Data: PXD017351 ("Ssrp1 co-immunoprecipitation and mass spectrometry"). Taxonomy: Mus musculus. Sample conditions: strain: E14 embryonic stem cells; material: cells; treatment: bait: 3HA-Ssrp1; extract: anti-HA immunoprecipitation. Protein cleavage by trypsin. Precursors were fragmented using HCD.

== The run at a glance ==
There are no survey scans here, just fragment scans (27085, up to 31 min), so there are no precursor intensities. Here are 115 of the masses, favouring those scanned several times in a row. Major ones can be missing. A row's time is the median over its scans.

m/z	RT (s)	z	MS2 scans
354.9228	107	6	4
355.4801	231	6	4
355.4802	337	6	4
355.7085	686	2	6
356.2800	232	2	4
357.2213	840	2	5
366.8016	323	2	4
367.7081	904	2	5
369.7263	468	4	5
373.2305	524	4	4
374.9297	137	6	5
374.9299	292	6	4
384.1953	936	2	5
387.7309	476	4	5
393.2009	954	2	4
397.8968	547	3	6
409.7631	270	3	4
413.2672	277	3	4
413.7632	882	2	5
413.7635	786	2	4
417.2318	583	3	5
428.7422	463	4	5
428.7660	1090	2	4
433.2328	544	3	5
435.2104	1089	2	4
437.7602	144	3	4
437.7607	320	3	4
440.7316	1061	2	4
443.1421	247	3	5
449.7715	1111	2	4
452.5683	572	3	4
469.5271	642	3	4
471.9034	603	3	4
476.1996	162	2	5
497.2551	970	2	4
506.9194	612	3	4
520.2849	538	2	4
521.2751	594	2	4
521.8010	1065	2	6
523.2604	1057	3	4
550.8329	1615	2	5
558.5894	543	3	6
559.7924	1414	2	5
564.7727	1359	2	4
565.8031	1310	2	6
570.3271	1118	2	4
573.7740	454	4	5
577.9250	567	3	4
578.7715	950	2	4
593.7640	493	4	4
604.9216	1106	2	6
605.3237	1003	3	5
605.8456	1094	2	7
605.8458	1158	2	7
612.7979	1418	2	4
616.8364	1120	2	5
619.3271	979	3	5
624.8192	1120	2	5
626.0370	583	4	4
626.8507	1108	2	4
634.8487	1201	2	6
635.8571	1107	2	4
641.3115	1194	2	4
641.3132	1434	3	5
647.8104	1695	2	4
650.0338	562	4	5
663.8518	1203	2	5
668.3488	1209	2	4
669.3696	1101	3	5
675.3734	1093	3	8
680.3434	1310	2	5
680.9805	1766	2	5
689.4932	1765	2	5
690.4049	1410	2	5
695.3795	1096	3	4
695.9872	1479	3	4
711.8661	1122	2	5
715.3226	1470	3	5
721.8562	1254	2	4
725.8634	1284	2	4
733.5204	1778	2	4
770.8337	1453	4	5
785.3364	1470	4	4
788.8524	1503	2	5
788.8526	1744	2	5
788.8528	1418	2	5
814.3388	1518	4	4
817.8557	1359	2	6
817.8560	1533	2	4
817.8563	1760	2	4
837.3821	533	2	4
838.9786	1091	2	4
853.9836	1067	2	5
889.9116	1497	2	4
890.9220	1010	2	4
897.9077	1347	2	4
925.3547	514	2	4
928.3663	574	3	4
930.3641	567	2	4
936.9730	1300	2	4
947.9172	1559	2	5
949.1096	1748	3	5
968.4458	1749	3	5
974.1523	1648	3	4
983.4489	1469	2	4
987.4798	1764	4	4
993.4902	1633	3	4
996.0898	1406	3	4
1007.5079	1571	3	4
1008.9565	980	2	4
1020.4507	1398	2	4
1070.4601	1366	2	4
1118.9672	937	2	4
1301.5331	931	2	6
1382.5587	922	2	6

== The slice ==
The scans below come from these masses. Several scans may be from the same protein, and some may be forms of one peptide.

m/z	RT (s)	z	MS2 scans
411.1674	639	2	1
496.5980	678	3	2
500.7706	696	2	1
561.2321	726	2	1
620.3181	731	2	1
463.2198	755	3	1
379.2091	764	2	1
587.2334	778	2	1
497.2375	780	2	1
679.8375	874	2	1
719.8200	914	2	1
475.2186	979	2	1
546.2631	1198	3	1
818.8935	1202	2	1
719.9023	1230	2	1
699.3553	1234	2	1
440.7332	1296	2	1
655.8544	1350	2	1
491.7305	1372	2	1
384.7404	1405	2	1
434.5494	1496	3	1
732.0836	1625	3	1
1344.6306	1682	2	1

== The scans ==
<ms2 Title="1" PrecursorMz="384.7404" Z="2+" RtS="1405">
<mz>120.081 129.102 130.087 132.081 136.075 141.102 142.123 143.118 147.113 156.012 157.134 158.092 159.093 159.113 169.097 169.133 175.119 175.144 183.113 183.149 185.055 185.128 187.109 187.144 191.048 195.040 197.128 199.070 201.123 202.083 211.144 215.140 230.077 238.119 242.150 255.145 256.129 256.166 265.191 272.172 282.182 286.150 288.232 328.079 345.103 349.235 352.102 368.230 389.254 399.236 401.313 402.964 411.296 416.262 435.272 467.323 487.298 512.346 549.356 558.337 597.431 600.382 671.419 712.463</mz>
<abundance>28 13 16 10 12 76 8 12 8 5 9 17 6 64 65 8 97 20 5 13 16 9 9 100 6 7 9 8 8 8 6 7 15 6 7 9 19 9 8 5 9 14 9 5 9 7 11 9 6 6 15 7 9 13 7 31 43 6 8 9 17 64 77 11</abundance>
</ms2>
Labelled peaks: 141.102 is a2 | 158.092 is y1-17 | 169.097 is b2 | 175.119 is y1 | 282.182 is b3 | 286.150 is y2-17 | 399.236 is y3-17 | 416.262 is y3 | 487.298 is y4 | 600.382 is y5
Sequence: APLALQR - likely / PALSPRK - unlikely
The evidence is split between these peptides.

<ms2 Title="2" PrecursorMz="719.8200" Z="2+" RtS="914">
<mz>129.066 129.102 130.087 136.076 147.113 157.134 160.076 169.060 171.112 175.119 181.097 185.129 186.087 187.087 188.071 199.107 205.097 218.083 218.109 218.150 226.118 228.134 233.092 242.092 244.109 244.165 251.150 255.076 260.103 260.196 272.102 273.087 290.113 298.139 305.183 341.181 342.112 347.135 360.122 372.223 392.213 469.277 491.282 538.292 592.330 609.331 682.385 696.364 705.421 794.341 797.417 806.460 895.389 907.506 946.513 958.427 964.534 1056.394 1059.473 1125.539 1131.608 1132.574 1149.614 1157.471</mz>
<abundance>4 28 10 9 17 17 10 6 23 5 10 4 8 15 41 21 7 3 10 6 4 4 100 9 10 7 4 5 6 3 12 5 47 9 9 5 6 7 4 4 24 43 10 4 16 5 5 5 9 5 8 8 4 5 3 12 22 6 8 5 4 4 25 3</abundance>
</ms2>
Labelled peaks: 129.102 is y1-18 | 130.087 is y1-17 | 147.113 is y1 | 157.134 is a2 | 185.129 is b2 | 342.112 is int PTC[+58.0055]-18 | 360.122 is int PTC[+58.0055] | 372.223 is y3 | 469.277 is y4 | 538.292 is y5-98 | 609.331 is y6-98 | 696.364 is y7-98 | 794.341 is y7 | 797.417 is y8-98 | 895.389 is y8 | 958.427 is y9-98 | 1056.394 is y9 | 1059.473 is y10-98 | 1157.471 is y10
Sequence: ALPTC[+58.0055]TSAS[+79.9663]PPQK - probable

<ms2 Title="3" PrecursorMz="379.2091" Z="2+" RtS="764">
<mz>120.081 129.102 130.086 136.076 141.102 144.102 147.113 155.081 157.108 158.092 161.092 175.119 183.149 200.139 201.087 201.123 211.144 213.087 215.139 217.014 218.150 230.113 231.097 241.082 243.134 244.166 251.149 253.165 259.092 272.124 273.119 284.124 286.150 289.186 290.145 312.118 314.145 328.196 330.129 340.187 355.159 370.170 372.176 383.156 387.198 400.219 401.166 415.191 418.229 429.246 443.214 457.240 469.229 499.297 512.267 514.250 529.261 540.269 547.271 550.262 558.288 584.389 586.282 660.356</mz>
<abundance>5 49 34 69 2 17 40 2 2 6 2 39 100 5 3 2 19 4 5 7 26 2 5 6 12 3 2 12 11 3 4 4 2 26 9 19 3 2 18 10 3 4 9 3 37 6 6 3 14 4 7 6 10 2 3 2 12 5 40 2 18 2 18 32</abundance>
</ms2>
Labelled peaks: 129.102 is y1-18 | 130.086 is y1-17 | 147.113 is y1 | 183.149 is a2 | 200.139 is y2-18 | 201.087 is int EA | 201.123 is y2-17 | 211.144 is b2 | 215.139 is int IE-28 | 218.150 is y2 | 231.097 is int EE-28 | 241.082 is int EE-18 | 243.134 is int IE | 259.092 is int EE | 272.124 is int EAA | 289.186 is y3 | 312.118 is int EEA-18 | 330.129 is int EEA | 340.187 is b3 | 372.176 is int IEE | 400.219 is y4-18 | 401.166 is int EEAA | 418.229 is y4 | 443.214 is int IEEA | 469.229 is b4 | 512.267 is a5 | 529.261 is y5-18 | 540.269 is b5 | 547.271 is y5 | 660.356 is y6
Sequence: PIEEAAK - confident

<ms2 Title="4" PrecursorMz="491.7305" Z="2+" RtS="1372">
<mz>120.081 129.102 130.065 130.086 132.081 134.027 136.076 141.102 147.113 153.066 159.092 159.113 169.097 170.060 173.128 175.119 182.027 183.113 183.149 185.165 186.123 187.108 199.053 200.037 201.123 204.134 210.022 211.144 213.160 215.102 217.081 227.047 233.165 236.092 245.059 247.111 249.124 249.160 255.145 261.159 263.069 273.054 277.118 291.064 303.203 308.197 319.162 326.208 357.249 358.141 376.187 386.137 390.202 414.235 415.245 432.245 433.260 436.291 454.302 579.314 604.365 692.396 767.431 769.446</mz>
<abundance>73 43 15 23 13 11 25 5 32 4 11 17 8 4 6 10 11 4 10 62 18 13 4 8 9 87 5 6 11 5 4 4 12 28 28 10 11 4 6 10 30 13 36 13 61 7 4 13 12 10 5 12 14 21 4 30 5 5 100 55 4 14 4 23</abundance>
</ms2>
Labelled peaks: 120.081 is F immonium | 129.102 is y1-18 | 130.086 is y1-17 | 147.113 is y1 | 186.123 is y2-18 | 187.108 is y2-17 | 204.134 is y2 | 233.165 is int IF-28 | 249.124 is int FE-28 | 261.159 is int IF | 263.069 is a2 | 273.054 is b2-18 | 277.118 is int FE | 291.064 is b2 | 303.203 is y3 | 376.187 is int FEV | 386.137 is b3-18 | 390.202 is int IFE | 414.235 is y4-18 | 432.245 is y4 | 579.314 is y5 | 692.396 is y6
Sequence: EC[+58.0055]IFEVGK - probable

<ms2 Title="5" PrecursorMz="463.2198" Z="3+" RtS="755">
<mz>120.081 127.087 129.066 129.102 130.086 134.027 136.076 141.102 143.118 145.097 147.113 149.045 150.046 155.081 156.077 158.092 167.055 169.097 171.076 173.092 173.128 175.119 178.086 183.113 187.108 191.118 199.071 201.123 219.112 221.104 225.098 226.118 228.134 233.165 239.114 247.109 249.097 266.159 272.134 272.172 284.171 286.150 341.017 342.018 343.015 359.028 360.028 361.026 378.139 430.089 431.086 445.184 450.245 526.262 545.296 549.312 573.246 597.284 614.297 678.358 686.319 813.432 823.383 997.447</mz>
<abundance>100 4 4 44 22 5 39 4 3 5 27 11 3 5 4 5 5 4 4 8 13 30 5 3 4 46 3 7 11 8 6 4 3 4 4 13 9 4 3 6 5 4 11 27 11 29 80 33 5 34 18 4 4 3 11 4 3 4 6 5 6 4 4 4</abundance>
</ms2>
Labelled peaks: 120.081 is F immonium | 129.102 is y1-18 | 130.086 is y1-17 | 147.113 is y1 | 191.118 is a2 | 219.112 is b2 | 266.159 is y2-18 | 272.134 is b3-18 | 284.171 is y2 | 445.184 is y3 | 573.246 is y4 | 686.319 is y5 | 823.383 is y6 | 997.447 is y8
Sequence: AFATSSHLQC[+58.0055]HK - probable

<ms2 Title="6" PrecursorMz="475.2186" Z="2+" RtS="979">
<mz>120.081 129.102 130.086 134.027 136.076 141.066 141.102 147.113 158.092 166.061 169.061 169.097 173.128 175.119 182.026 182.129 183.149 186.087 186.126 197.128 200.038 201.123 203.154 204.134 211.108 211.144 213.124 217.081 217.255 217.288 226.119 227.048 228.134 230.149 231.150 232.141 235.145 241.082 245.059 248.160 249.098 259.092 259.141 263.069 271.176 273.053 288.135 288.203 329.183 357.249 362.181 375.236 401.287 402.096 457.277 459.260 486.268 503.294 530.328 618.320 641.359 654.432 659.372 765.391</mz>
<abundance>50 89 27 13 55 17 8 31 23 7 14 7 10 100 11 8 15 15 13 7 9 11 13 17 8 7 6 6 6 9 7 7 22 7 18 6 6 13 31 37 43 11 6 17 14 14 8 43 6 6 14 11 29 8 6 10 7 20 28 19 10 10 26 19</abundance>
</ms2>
Labelled peaks: 158.092 is y1-17 | 175.119 is y1 | 263.069 is a2 | 271.176 is y2-17 | 273.053 is b2-18 | 288.203 is y2 | 401.287 is y3 | 402.096 is b3-18 | 530.328 is y4 | 641.359 is y5-18 | 659.372 is y5
Sequence: EC[+58.0055]EEIIR - probable

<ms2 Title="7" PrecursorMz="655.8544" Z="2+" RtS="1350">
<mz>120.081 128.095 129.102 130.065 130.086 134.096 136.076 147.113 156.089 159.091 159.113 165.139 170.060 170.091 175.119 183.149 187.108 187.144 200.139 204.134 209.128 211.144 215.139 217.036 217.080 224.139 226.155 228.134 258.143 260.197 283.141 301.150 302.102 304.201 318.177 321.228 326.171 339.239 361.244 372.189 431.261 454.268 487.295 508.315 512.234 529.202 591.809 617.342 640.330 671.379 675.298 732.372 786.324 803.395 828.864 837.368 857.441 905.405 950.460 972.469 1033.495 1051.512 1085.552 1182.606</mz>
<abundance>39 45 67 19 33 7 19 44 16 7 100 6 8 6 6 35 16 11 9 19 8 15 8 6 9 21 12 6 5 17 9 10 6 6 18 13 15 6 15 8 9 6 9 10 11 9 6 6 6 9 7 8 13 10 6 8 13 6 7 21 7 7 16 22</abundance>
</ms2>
Labelled peaks: 120.081 is F immonium | 129.102 is y1-18 | 130.086 is y1-17 | 136.076 is Y immonium | 147.113 is y1 | 209.128 is b2-17 | 226.155 is b2 | 260.197 is y2 | 321.228 is b3-18 | 326.171 is int PLD | 339.239 is b3 | 361.244 is y3 | 454.268 is b4 | 508.315 is y4 | 512.234 is int PLDGE | 591.809 is y10^2+ | 640.330 is b6 | 671.379 is y5 | 675.298 is int PLDGEY | 803.395 is b7 | 857.441 is y7 | 950.460 is b8 | 972.469 is y8 | 1033.495 is b9-18 | 1051.512 is b9 | 1085.552 is y9 | 1182.606 is y10
Sequence: KPLDGEYFTLK - confident

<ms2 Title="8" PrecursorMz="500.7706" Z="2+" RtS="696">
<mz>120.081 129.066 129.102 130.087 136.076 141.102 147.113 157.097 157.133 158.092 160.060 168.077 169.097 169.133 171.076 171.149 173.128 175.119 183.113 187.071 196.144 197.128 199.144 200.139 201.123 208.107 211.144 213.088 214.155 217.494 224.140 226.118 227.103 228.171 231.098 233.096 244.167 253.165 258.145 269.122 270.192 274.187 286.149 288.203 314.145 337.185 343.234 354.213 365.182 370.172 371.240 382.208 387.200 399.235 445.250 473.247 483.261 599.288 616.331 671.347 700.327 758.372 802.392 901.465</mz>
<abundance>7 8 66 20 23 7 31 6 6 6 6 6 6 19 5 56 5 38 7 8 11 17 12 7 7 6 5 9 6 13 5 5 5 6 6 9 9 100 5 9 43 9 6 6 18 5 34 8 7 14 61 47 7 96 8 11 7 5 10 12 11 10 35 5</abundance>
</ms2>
Labelled peaks: 129.102 is y1-18 | 130.087 is y1-17 | 147.113 is y1 | 171.149 is a2 | 199.144 is b2 | 228.171 is a3 | 343.234 is y3 | 616.331 is y6 | 802.392 is y8 | 901.465 is y9
Sequence: VVGESGEPVK - confident

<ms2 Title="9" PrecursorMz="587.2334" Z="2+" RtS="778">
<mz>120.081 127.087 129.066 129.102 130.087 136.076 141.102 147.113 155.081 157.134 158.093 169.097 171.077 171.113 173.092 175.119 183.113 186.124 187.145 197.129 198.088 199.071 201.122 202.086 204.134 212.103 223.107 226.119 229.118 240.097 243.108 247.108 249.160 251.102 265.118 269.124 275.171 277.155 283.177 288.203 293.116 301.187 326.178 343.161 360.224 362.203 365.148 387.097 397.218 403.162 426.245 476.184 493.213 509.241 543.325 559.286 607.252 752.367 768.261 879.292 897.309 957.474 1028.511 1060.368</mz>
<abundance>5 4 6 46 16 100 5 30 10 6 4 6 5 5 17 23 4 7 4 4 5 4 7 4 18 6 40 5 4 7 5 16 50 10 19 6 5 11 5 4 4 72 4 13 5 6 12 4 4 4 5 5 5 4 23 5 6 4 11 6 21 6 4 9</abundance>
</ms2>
Labelled peaks: 129.102 is y1-18 | 130.087 is y1-17 | 136.076 is Y immonium | 147.113 is y1 | 186.124 is y2-18 | 204.134 is y2 | 243.108 is int NQ | 247.108 is y4^2+ | 249.160 is a2 | 265.118 is int YE-28 | 277.155 is b2 | 293.116 is int YE | 365.148 is y3 | 476.184 is y4-17 | 493.213 is y4 | 607.252 is y5 | 768.261 is y6 | 879.292 is y7-18 | 897.309 is y7 | 1060.368 is y8
Sequence: LYEC[+58.0055]NQC[+58.0055]GK - probable / IYEC[+58.0055]NQC[+58.0055]GK - unlikely
Mass alone cannot separate the I and L versions.

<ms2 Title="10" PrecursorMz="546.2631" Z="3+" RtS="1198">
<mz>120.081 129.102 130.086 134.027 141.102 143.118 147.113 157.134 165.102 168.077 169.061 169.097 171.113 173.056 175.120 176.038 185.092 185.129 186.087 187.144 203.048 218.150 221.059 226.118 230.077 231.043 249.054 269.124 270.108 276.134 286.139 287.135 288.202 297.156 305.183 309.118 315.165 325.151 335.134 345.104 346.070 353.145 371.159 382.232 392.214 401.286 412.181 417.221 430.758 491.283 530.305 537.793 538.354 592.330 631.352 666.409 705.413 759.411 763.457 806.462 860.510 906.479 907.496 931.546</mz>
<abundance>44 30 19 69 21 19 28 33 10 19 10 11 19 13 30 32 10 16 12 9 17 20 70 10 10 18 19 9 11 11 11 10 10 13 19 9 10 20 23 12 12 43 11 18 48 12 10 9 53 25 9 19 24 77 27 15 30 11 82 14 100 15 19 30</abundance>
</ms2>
Labelled peaks: 134.027 is a1 | 175.120 is y1 | 221.059 is a2 | 230.077 is int GDG | 231.043 is b2-18 | 249.054 is b2 | 286.139 is int DGL | 288.202 is y2 | 345.104 is int DGDG | 346.070 is b3-18 | 382.232 is y6^2+ | 401.286 is y3 | 430.758 is y7^2+ | 666.409 is y5 | 763.457 is y6 | 860.510 is y7 | 931.546 is y8
Sequence: C[+58.0055]SDGDGLAPPQHLIR - probable

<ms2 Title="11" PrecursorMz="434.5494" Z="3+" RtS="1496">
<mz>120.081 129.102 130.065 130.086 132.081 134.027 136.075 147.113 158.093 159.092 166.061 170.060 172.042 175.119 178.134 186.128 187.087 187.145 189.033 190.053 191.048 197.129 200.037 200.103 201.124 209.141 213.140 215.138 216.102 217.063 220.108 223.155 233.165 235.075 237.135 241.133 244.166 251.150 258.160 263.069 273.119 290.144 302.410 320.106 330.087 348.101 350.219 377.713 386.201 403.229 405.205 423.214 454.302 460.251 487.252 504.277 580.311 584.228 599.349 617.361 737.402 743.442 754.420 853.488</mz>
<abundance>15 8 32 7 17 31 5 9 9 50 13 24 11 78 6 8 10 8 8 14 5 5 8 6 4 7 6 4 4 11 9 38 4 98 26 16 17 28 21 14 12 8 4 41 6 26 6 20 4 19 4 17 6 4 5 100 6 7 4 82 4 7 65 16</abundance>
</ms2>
Labelled peaks: 158.093 is y1-17 | 159.092 is W immonium | 175.119 is y1 | 187.145 is int IT-28 | 197.129 is int IT-18 | 209.141 is int VH-28 | 215.138 is int IT | 223.155 is int HI-28 | 235.075 is a2 | 237.135 is int VH | 251.150 is int HI | 263.069 is b2 | 273.119 is y2-17 | 290.144 is y2 | 320.106 is int C[+58.0055]W-28 | 348.101 is int C[+58.0055]W | 350.219 is int VHI | 377.713 is y6^2+ | 386.201 is y3-17 | 403.229 is y3 | 423.214 is int WVH | 487.252 is y4-17 | 504.277 is y4 | 584.228 is int C[+58.0055]WVH | 599.349 is y5-18 | 617.361 is y5 | 754.420 is y6 | 853.488 is y7
Sequence: TC[+58.0055]WVHITLDR - probable

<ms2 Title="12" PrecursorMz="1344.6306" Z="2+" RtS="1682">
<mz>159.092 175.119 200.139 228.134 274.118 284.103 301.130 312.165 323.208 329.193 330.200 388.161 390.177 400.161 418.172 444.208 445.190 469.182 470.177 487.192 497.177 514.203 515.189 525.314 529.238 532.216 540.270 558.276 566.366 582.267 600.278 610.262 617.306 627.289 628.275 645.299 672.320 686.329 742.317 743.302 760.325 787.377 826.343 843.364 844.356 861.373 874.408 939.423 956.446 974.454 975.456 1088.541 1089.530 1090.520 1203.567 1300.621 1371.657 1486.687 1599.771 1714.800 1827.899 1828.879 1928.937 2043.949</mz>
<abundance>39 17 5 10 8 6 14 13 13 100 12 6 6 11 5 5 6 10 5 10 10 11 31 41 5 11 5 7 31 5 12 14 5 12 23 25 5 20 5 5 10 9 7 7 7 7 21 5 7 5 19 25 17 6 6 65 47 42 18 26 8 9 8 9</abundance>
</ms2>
Labelled peaks: 159.092 is W immonium | 175.119 is y1 | 200.139 is int NL-28 | 228.134 is int NL | 274.118 is int SW | 301.130 is int WN | 312.165 is y3-17 | 329.193 is y3 | 388.161 is int SWN | 390.177 is a4 | 400.161 is b4-18 | 418.172 is b4 | 444.208 is int NLDT | 445.190 is int DTLD | 514.203 is b5-18 | 515.189 is b5-17 | 525.314 is y5 | 529.238 is int WNLD | 532.216 is b5 | 617.306 is a6 | 627.289 is b6-18 | 628.275 is b6-17 | 645.299 is b6 | 686.329 is y6 | 742.317 is b7-18 | 743.302 is b7-17 | 760.325 is b7 | 787.377 is y7 | 843.364 is b8-18 | 861.373 is b8 | 874.408 is y8 | 956.446 is b9-18 | 974.454 is b9 | 975.456 is y9 | 1088.541 is y10 | 1203.567 is y11 | 1300.621 is y12 | 1371.657 is y13 | 1486.687 is y14 | 1599.771 is y15 | 1714.800 is y16 | 1928.937 is y18 | 2043.949 is y19
Sequence: SGSWNLDTLDIDAPDLTSTC[+58.0055]PVPGR - probable

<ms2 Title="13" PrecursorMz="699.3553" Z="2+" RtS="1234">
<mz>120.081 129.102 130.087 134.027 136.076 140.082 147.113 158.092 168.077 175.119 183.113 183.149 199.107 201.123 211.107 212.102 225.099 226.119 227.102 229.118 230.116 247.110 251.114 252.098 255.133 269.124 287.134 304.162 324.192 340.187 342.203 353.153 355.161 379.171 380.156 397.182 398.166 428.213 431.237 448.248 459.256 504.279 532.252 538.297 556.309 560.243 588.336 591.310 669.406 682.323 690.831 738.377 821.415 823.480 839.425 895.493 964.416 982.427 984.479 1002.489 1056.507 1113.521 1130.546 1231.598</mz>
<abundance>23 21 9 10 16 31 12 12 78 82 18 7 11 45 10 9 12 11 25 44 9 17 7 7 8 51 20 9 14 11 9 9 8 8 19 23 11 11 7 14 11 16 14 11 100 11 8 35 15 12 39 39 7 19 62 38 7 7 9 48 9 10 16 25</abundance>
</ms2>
Labelled peaks: 129.102 is y1-18 | 130.087 is y1-17 | 147.113 is y1 | 201.123 is a2 | 211.107 is b2-18 | 229.118 is b2 | 324.192 is b3-18 | 340.187 is int PEL | 342.203 is b3 | 448.248 is y9^2+ | 459.256 is y5 | 538.297 is y6-18 | 556.309 is y6 | 591.310 is int PELPPG | 895.493 is y9 | 1056.507 is y10
Sequence: EVLC[+58.0055]PELPPGSAK - probable

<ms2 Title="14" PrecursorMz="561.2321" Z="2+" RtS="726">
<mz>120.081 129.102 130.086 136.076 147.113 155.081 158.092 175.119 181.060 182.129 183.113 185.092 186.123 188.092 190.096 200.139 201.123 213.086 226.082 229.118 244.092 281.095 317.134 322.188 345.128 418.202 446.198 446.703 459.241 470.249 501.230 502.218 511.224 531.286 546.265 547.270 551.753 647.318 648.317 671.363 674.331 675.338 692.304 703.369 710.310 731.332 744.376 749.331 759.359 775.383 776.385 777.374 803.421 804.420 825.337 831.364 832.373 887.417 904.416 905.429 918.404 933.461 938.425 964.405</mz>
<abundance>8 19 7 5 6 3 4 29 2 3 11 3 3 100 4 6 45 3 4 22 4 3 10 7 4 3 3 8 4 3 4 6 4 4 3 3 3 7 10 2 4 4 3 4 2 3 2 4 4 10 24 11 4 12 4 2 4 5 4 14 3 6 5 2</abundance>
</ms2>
Labelled peaks: 158.092 is y1-17 | 175.119 is y1 | 226.082 is b2-18 | 244.092 is b2 | 418.202 is y3 | 531.286 is y4 | 692.304 is y5 | 749.331 is y6
Sequence: ENEGC[+58.0055]LQDR - probable

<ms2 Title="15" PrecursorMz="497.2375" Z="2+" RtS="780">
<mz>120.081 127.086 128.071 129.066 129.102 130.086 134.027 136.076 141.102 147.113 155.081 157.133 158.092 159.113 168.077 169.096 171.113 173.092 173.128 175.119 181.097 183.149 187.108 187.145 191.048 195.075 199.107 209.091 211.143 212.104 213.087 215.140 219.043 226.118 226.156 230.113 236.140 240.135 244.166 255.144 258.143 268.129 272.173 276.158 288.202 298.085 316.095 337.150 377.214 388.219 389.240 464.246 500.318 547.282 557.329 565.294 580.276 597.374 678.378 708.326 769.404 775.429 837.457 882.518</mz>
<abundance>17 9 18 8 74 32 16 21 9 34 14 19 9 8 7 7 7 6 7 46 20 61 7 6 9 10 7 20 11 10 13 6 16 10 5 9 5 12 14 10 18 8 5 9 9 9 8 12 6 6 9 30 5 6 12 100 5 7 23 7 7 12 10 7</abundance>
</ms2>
Labelled peaks: 134.027 is a1 | 158.092 is y1-17 | 175.119 is y1 | 191.048 is a2 | 219.043 is b2 | 298.085 is b3-18 | 316.095 is b3 | 377.214 is y3 | 388.219 is y7^2+ | 464.246 is y4 | 547.282 is y5-18 | 565.294 is y5 | 678.378 is y6 | 775.429 is y7
Sequence: C[+58.0055]GPITSTTR - probable

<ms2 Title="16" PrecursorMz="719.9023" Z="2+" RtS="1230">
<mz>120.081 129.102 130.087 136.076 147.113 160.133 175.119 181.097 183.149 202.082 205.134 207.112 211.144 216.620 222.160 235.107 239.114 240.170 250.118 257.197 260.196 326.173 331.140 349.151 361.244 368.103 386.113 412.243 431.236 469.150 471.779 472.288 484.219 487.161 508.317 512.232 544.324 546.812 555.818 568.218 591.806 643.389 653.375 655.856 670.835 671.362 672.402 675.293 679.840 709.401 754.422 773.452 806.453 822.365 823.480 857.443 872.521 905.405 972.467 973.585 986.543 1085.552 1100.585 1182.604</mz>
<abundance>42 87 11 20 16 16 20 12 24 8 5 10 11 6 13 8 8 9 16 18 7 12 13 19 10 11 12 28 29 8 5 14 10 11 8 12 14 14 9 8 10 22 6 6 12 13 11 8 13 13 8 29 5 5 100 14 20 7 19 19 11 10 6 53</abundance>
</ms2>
Relative to scan 7, the neutral mass is about 128.10 Da heavier. Recurring here: scan 7's y2, y3, y4, y7, y8, y9, y10 and y10^2+.
Labelled peaks: 120.081 is F immonium | 129.102 is y1-18 | 130.087 is y1-17 | 136.076 is Y immonium | 147.113 is y1 | 240.170 is b2-17 | 257.197 is b2 | 260.196 is y2 | 326.173 is int PLD | 361.244 is y3 | 508.317 is y4 | 512.232 is int PLDGE | 591.806 is y10^2+ | 655.856 is y11^2+ | 857.443 is y7 | 972.467 is y8 | 1085.552 is y9 | 1182.604 is y10
Sequence: KKPLDGEYFTLK - confident

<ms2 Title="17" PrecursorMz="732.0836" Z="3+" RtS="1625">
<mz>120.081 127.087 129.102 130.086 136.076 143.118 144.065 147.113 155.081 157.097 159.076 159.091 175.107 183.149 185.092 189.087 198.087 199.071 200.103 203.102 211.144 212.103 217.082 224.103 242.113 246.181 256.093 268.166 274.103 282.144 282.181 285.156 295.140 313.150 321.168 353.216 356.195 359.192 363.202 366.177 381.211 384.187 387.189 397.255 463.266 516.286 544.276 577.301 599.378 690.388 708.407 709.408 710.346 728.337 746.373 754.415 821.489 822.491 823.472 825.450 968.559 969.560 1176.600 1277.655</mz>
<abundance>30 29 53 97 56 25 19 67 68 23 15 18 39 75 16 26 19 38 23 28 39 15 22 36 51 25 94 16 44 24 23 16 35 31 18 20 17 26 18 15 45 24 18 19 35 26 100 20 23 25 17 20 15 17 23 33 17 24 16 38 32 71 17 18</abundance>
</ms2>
Labelled peaks: 129.102 is y1-18 | 130.086 is y1-17 | 143.118 is a2 | 147.113 is y1 | 268.166 is b3 | 599.378 is y5
Sequence: IGPILDNSTLQSEVKPILEK - possible

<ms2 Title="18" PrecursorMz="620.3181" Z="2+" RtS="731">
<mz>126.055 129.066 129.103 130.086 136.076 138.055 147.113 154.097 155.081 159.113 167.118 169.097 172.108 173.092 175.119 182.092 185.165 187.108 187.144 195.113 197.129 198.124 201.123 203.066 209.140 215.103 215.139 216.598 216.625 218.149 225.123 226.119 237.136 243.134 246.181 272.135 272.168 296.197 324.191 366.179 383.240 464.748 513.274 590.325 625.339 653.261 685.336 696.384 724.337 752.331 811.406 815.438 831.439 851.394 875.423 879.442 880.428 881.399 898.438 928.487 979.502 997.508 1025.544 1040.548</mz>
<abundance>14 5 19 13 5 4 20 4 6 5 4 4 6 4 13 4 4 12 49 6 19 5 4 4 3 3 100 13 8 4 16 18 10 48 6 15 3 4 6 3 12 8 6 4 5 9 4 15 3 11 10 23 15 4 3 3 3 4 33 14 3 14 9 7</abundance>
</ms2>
Labelled peaks: 129.103 is y1-18 | 130.086 is y1-17 | 147.113 is y1 | 159.113 is int VS-28 | 169.097 is int VS-18 | 187.108 is int VS | 203.066 is int SD | 209.140 is int HV-28 | 215.139 is a2 | 225.123 is b2-18 | 237.136 is int HV | 243.134 is b2 | 246.181 is y2 | 324.191 is b3-18 | 383.240 is y3 | 625.339 is y5 | 696.384 is y6 | 811.406 is y7 | 880.428 is y8-18 | 898.438 is y8 | 979.502 is y9-18 | 997.508 is y9
Sequence: ELVSDANQHVK - probable

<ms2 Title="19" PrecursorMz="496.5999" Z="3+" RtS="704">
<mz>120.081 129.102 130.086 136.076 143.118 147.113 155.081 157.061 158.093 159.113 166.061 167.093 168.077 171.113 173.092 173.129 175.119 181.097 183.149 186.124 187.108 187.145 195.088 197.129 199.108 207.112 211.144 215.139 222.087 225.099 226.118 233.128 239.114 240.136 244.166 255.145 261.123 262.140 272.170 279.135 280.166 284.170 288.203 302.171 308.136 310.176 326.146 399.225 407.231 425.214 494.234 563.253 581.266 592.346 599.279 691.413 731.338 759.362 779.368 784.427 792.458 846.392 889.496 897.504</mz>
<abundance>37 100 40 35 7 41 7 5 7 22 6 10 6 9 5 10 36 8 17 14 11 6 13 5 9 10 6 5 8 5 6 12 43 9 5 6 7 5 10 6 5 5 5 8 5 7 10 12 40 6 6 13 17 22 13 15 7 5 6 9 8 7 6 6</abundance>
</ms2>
Labelled peaks: 129.102 is y1-18 | 130.086 is y1-17 | 136.076 is Y immonium | 147.113 is y1 | 239.114 is b2 | 308.136 is b3-18 | 310.176 is y2 | 326.146 is b3 | 407.231 is y3 | 425.214 is b4 | 494.234 is b5-18 | 581.266 is b6-18 | 592.346 is y5 | 599.279 is b6 | 691.413 is y6 | 779.368 is b8-18 | 792.458 is y7
Sequence: THSVSSPTVGKPYK - confident

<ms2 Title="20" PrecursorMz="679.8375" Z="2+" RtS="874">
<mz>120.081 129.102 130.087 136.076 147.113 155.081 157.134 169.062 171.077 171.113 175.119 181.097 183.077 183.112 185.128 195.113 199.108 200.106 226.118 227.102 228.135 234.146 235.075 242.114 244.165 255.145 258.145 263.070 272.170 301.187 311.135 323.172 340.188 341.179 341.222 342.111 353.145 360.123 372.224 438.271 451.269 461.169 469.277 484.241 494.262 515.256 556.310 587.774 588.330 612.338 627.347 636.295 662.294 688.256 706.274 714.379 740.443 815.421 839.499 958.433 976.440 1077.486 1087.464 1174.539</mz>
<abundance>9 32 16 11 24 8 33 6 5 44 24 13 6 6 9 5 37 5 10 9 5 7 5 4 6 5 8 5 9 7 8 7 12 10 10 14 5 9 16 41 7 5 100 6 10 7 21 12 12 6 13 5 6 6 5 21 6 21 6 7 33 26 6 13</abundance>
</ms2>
Compared with scan 2, this peptide measures about 79.97 Da lighter. The peaks in common include scan 2's b2, y1, y3 and y4. Shifted by that mass: that scan's y7 to 714.379, y8 to 815.421, y9 to 976.440, y10 to 1077.486.
Labelled peaks: 129.102 is y1-18 | 130.087 is y1-17 | 147.113 is y1 | 157.134 is a2 | 171.113 is int PT-28 | 181.097 is int PT-18 | 185.128 is b2 | 195.113 is int PP | 199.108 is int PT | 226.118 is int PQ | 235.075 is int TC[+58.0055]-28 | 258.145 is y2-17 | 263.070 is int TC[+58.0055] | 323.172 is int PPQ | 342.111 is int PTC[+58.0055]-18 | 360.123 is int PTC[+58.0055] | 372.224 is y3 | 451.269 is y4-18 | 461.169 is int PTC[+58.0055]T | 469.277 is y4 | 556.310 is y5 | 587.774 is y11^2+ | 627.347 is y6 | 714.379 is y7 | 815.421 is y8 | 958.433 is y9-18 | 976.440 is y9 | 1077.486 is y10 | 1174.539 is y11
Sequence: ALPTC[+58.0055]TSASPPQK - probable

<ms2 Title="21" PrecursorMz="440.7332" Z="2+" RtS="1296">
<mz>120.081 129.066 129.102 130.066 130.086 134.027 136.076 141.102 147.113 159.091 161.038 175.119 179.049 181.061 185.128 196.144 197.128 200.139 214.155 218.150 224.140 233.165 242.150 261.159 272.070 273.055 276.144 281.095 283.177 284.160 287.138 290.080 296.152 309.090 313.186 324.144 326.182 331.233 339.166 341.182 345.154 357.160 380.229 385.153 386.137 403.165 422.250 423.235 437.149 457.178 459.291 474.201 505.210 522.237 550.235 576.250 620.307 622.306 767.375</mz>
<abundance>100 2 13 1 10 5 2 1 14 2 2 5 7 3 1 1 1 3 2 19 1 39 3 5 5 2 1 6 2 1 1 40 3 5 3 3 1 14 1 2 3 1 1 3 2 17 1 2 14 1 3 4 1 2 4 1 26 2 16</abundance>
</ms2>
Labelled peaks: 120.081 is F immonium | 129.102 is y1-18 | 130.086 is y1-17 | 147.113 is y1 | 185.128 is int LA | 200.139 is y2-18 | 214.155 is int QL-28 | 218.150 is y2 | 233.165 is a2 | 242.150 is int QL | 261.159 is b2 | 281.095 is int FC[+58.0055]-28 | 290.080 is int C[+58.0055]Q | 309.090 is int FC[+58.0055] | 313.186 is int QLA | 331.233 is y3 | 403.165 is int C[+58.0055]QL | 437.149 is int FC[+58.0055]Q | 459.291 is y4 | 474.201 is int C[+58.0055]QLA | 522.237 is a4 | 550.235 is b4 | 620.307 is y5 | 767.375 is y6
Sequence: LFC[+58.0055]QLAK - probable

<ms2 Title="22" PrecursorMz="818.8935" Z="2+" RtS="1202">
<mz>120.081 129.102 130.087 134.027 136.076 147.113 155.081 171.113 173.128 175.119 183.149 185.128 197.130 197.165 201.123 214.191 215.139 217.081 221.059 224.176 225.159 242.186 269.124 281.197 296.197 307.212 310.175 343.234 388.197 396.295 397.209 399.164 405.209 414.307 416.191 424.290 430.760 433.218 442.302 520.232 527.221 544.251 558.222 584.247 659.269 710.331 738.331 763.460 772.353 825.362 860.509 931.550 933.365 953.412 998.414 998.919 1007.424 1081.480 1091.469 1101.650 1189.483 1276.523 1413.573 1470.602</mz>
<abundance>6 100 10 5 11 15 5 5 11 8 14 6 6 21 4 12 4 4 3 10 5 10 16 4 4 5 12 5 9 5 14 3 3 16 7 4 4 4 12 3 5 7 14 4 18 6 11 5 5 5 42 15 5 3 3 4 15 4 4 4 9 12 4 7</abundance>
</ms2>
Same neutral mass as scan 10, in a different charge state and at about the same time. Recurring here: that scan's y1, y6, y7, y7^2+ and y8.
Labelled peaks: 134.027 is a1 | 175.119 is y1 | 221.059 is a2 | 430.760 is y7^2+ | 763.460 is y6 | 860.509 is y7 | 931.550 is y8 | 1101.650 is y10
Sequence: C[+58.0055]SDGDGLAPPQHLIR - probable

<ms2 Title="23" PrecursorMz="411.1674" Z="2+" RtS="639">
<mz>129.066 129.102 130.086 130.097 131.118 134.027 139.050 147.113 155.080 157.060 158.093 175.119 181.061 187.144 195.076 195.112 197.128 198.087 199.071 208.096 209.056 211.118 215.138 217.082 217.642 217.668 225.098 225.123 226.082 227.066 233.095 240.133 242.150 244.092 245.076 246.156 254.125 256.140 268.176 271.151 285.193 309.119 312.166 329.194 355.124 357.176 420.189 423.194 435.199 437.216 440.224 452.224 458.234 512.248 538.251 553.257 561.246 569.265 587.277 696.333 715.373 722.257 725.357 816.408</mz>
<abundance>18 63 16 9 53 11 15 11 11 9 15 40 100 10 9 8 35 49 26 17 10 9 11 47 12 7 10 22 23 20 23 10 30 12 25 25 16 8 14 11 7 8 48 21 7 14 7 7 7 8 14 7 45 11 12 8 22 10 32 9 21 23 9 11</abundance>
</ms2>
Labelled peaks: 158.093 is y1-17 | 175.119 is y1 | 233.095 is a2 | 312.166 is y3-17 | 329.194 is y3 | 561.246 is y5 | 722.257 is y6
Sequence: VC[+58.0055]AC[+58.0055]PGR - probable

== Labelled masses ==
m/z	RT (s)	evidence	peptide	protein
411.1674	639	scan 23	VC[+58.0055]AC[+58.0055]PGR	Tp53
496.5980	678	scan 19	THSVSSPTVGKPYK	Ikzf4
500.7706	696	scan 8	VVGESGEPVK	Ikzf4
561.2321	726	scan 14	ENEGC[+58.0055]LQDR	Ankle2
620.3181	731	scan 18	ELVSDANQHVK	Ppp2r1a
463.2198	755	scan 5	AFATSSHLQC[+58.0055]HK	Zfp997
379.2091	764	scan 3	PIEEAAK	Trim21
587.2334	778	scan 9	LYEC[+58.0055]NQC[+58.0055]GK	Zfp997
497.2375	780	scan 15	C[+58.0055]GPITSTTR	Ankle2
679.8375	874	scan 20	ALPTC[+58.0055]TSASPPQK	Tp53
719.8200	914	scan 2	ALPTC[+58.0055]TSAS[+79.9663]PPQK	Tp53
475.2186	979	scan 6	EC[+58.0055]EEIIR	Fgb
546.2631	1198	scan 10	C[+58.0055]SDGDGLAPPQHLIR	Tp53
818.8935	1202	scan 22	C[+58.0055]SDGDGLAPPQHLIR	Tp53
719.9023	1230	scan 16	KKPLDGEYFTLK	Tp53
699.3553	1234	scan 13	EVLC[+58.0055]PELPPGSAK	Tp53
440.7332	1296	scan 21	LFC[+58.0055]QLAK	Tp53
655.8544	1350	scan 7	KPLDGEYFTLK	Tp53
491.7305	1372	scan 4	EC[+58.0055]IFEVGK	Trim21
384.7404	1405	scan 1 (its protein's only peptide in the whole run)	APLALQR (uncertain)	Dennd6b, if the peptide is right (rests on one peptide)
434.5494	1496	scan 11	TC[+58.0055]WVHITLDR	Trim21
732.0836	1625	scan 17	IGPILDNSTLQSEVKPILEK (uncertain)	Ppp2r1a, if the peptide is right
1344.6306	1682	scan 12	SGSWNLDTLDIDAPDLTSTC[+58.0055]PVPGR	Trim21

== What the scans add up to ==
- Scans 2, 7, 10, 13, 16, 20, 21, 22 and 23: 7 peptides of Cellular tumor antigen p53 (Tp53, P02340). These scans cover residues 130-136, 179-193, 271-277, 290-302 and 304-328 of its 390 residues.
- Scans 3, 4, 11 and 12: 4 peptides of E3 ubiquitin-protein ligase TRIM21 (Trim21, Q62191). These scans cover residues 42-49, 131-137, 258-282 and 288-297 of its 470 residues.
- Scans 5 and 9: 2 peptides of Zinc finger protein 997 (Zfp997, A0A571BGF1). These scans cover residues 74-82 and 363-374 of its 604 residues.
- Scans 8 and 19: 2 peptides of Zinc finger protein Eos (Ikzf4, Q8C208). These scans cover residues 236-249 and 520-529 of its 586 residues.
- Scans 14 and 15: 2 peptides of Ankyrin repeat and LEM domain-containing protein 2 (Ankle2, Q6P1H6). These scans cover residues 93-101 and 625-633 of its 964 residues.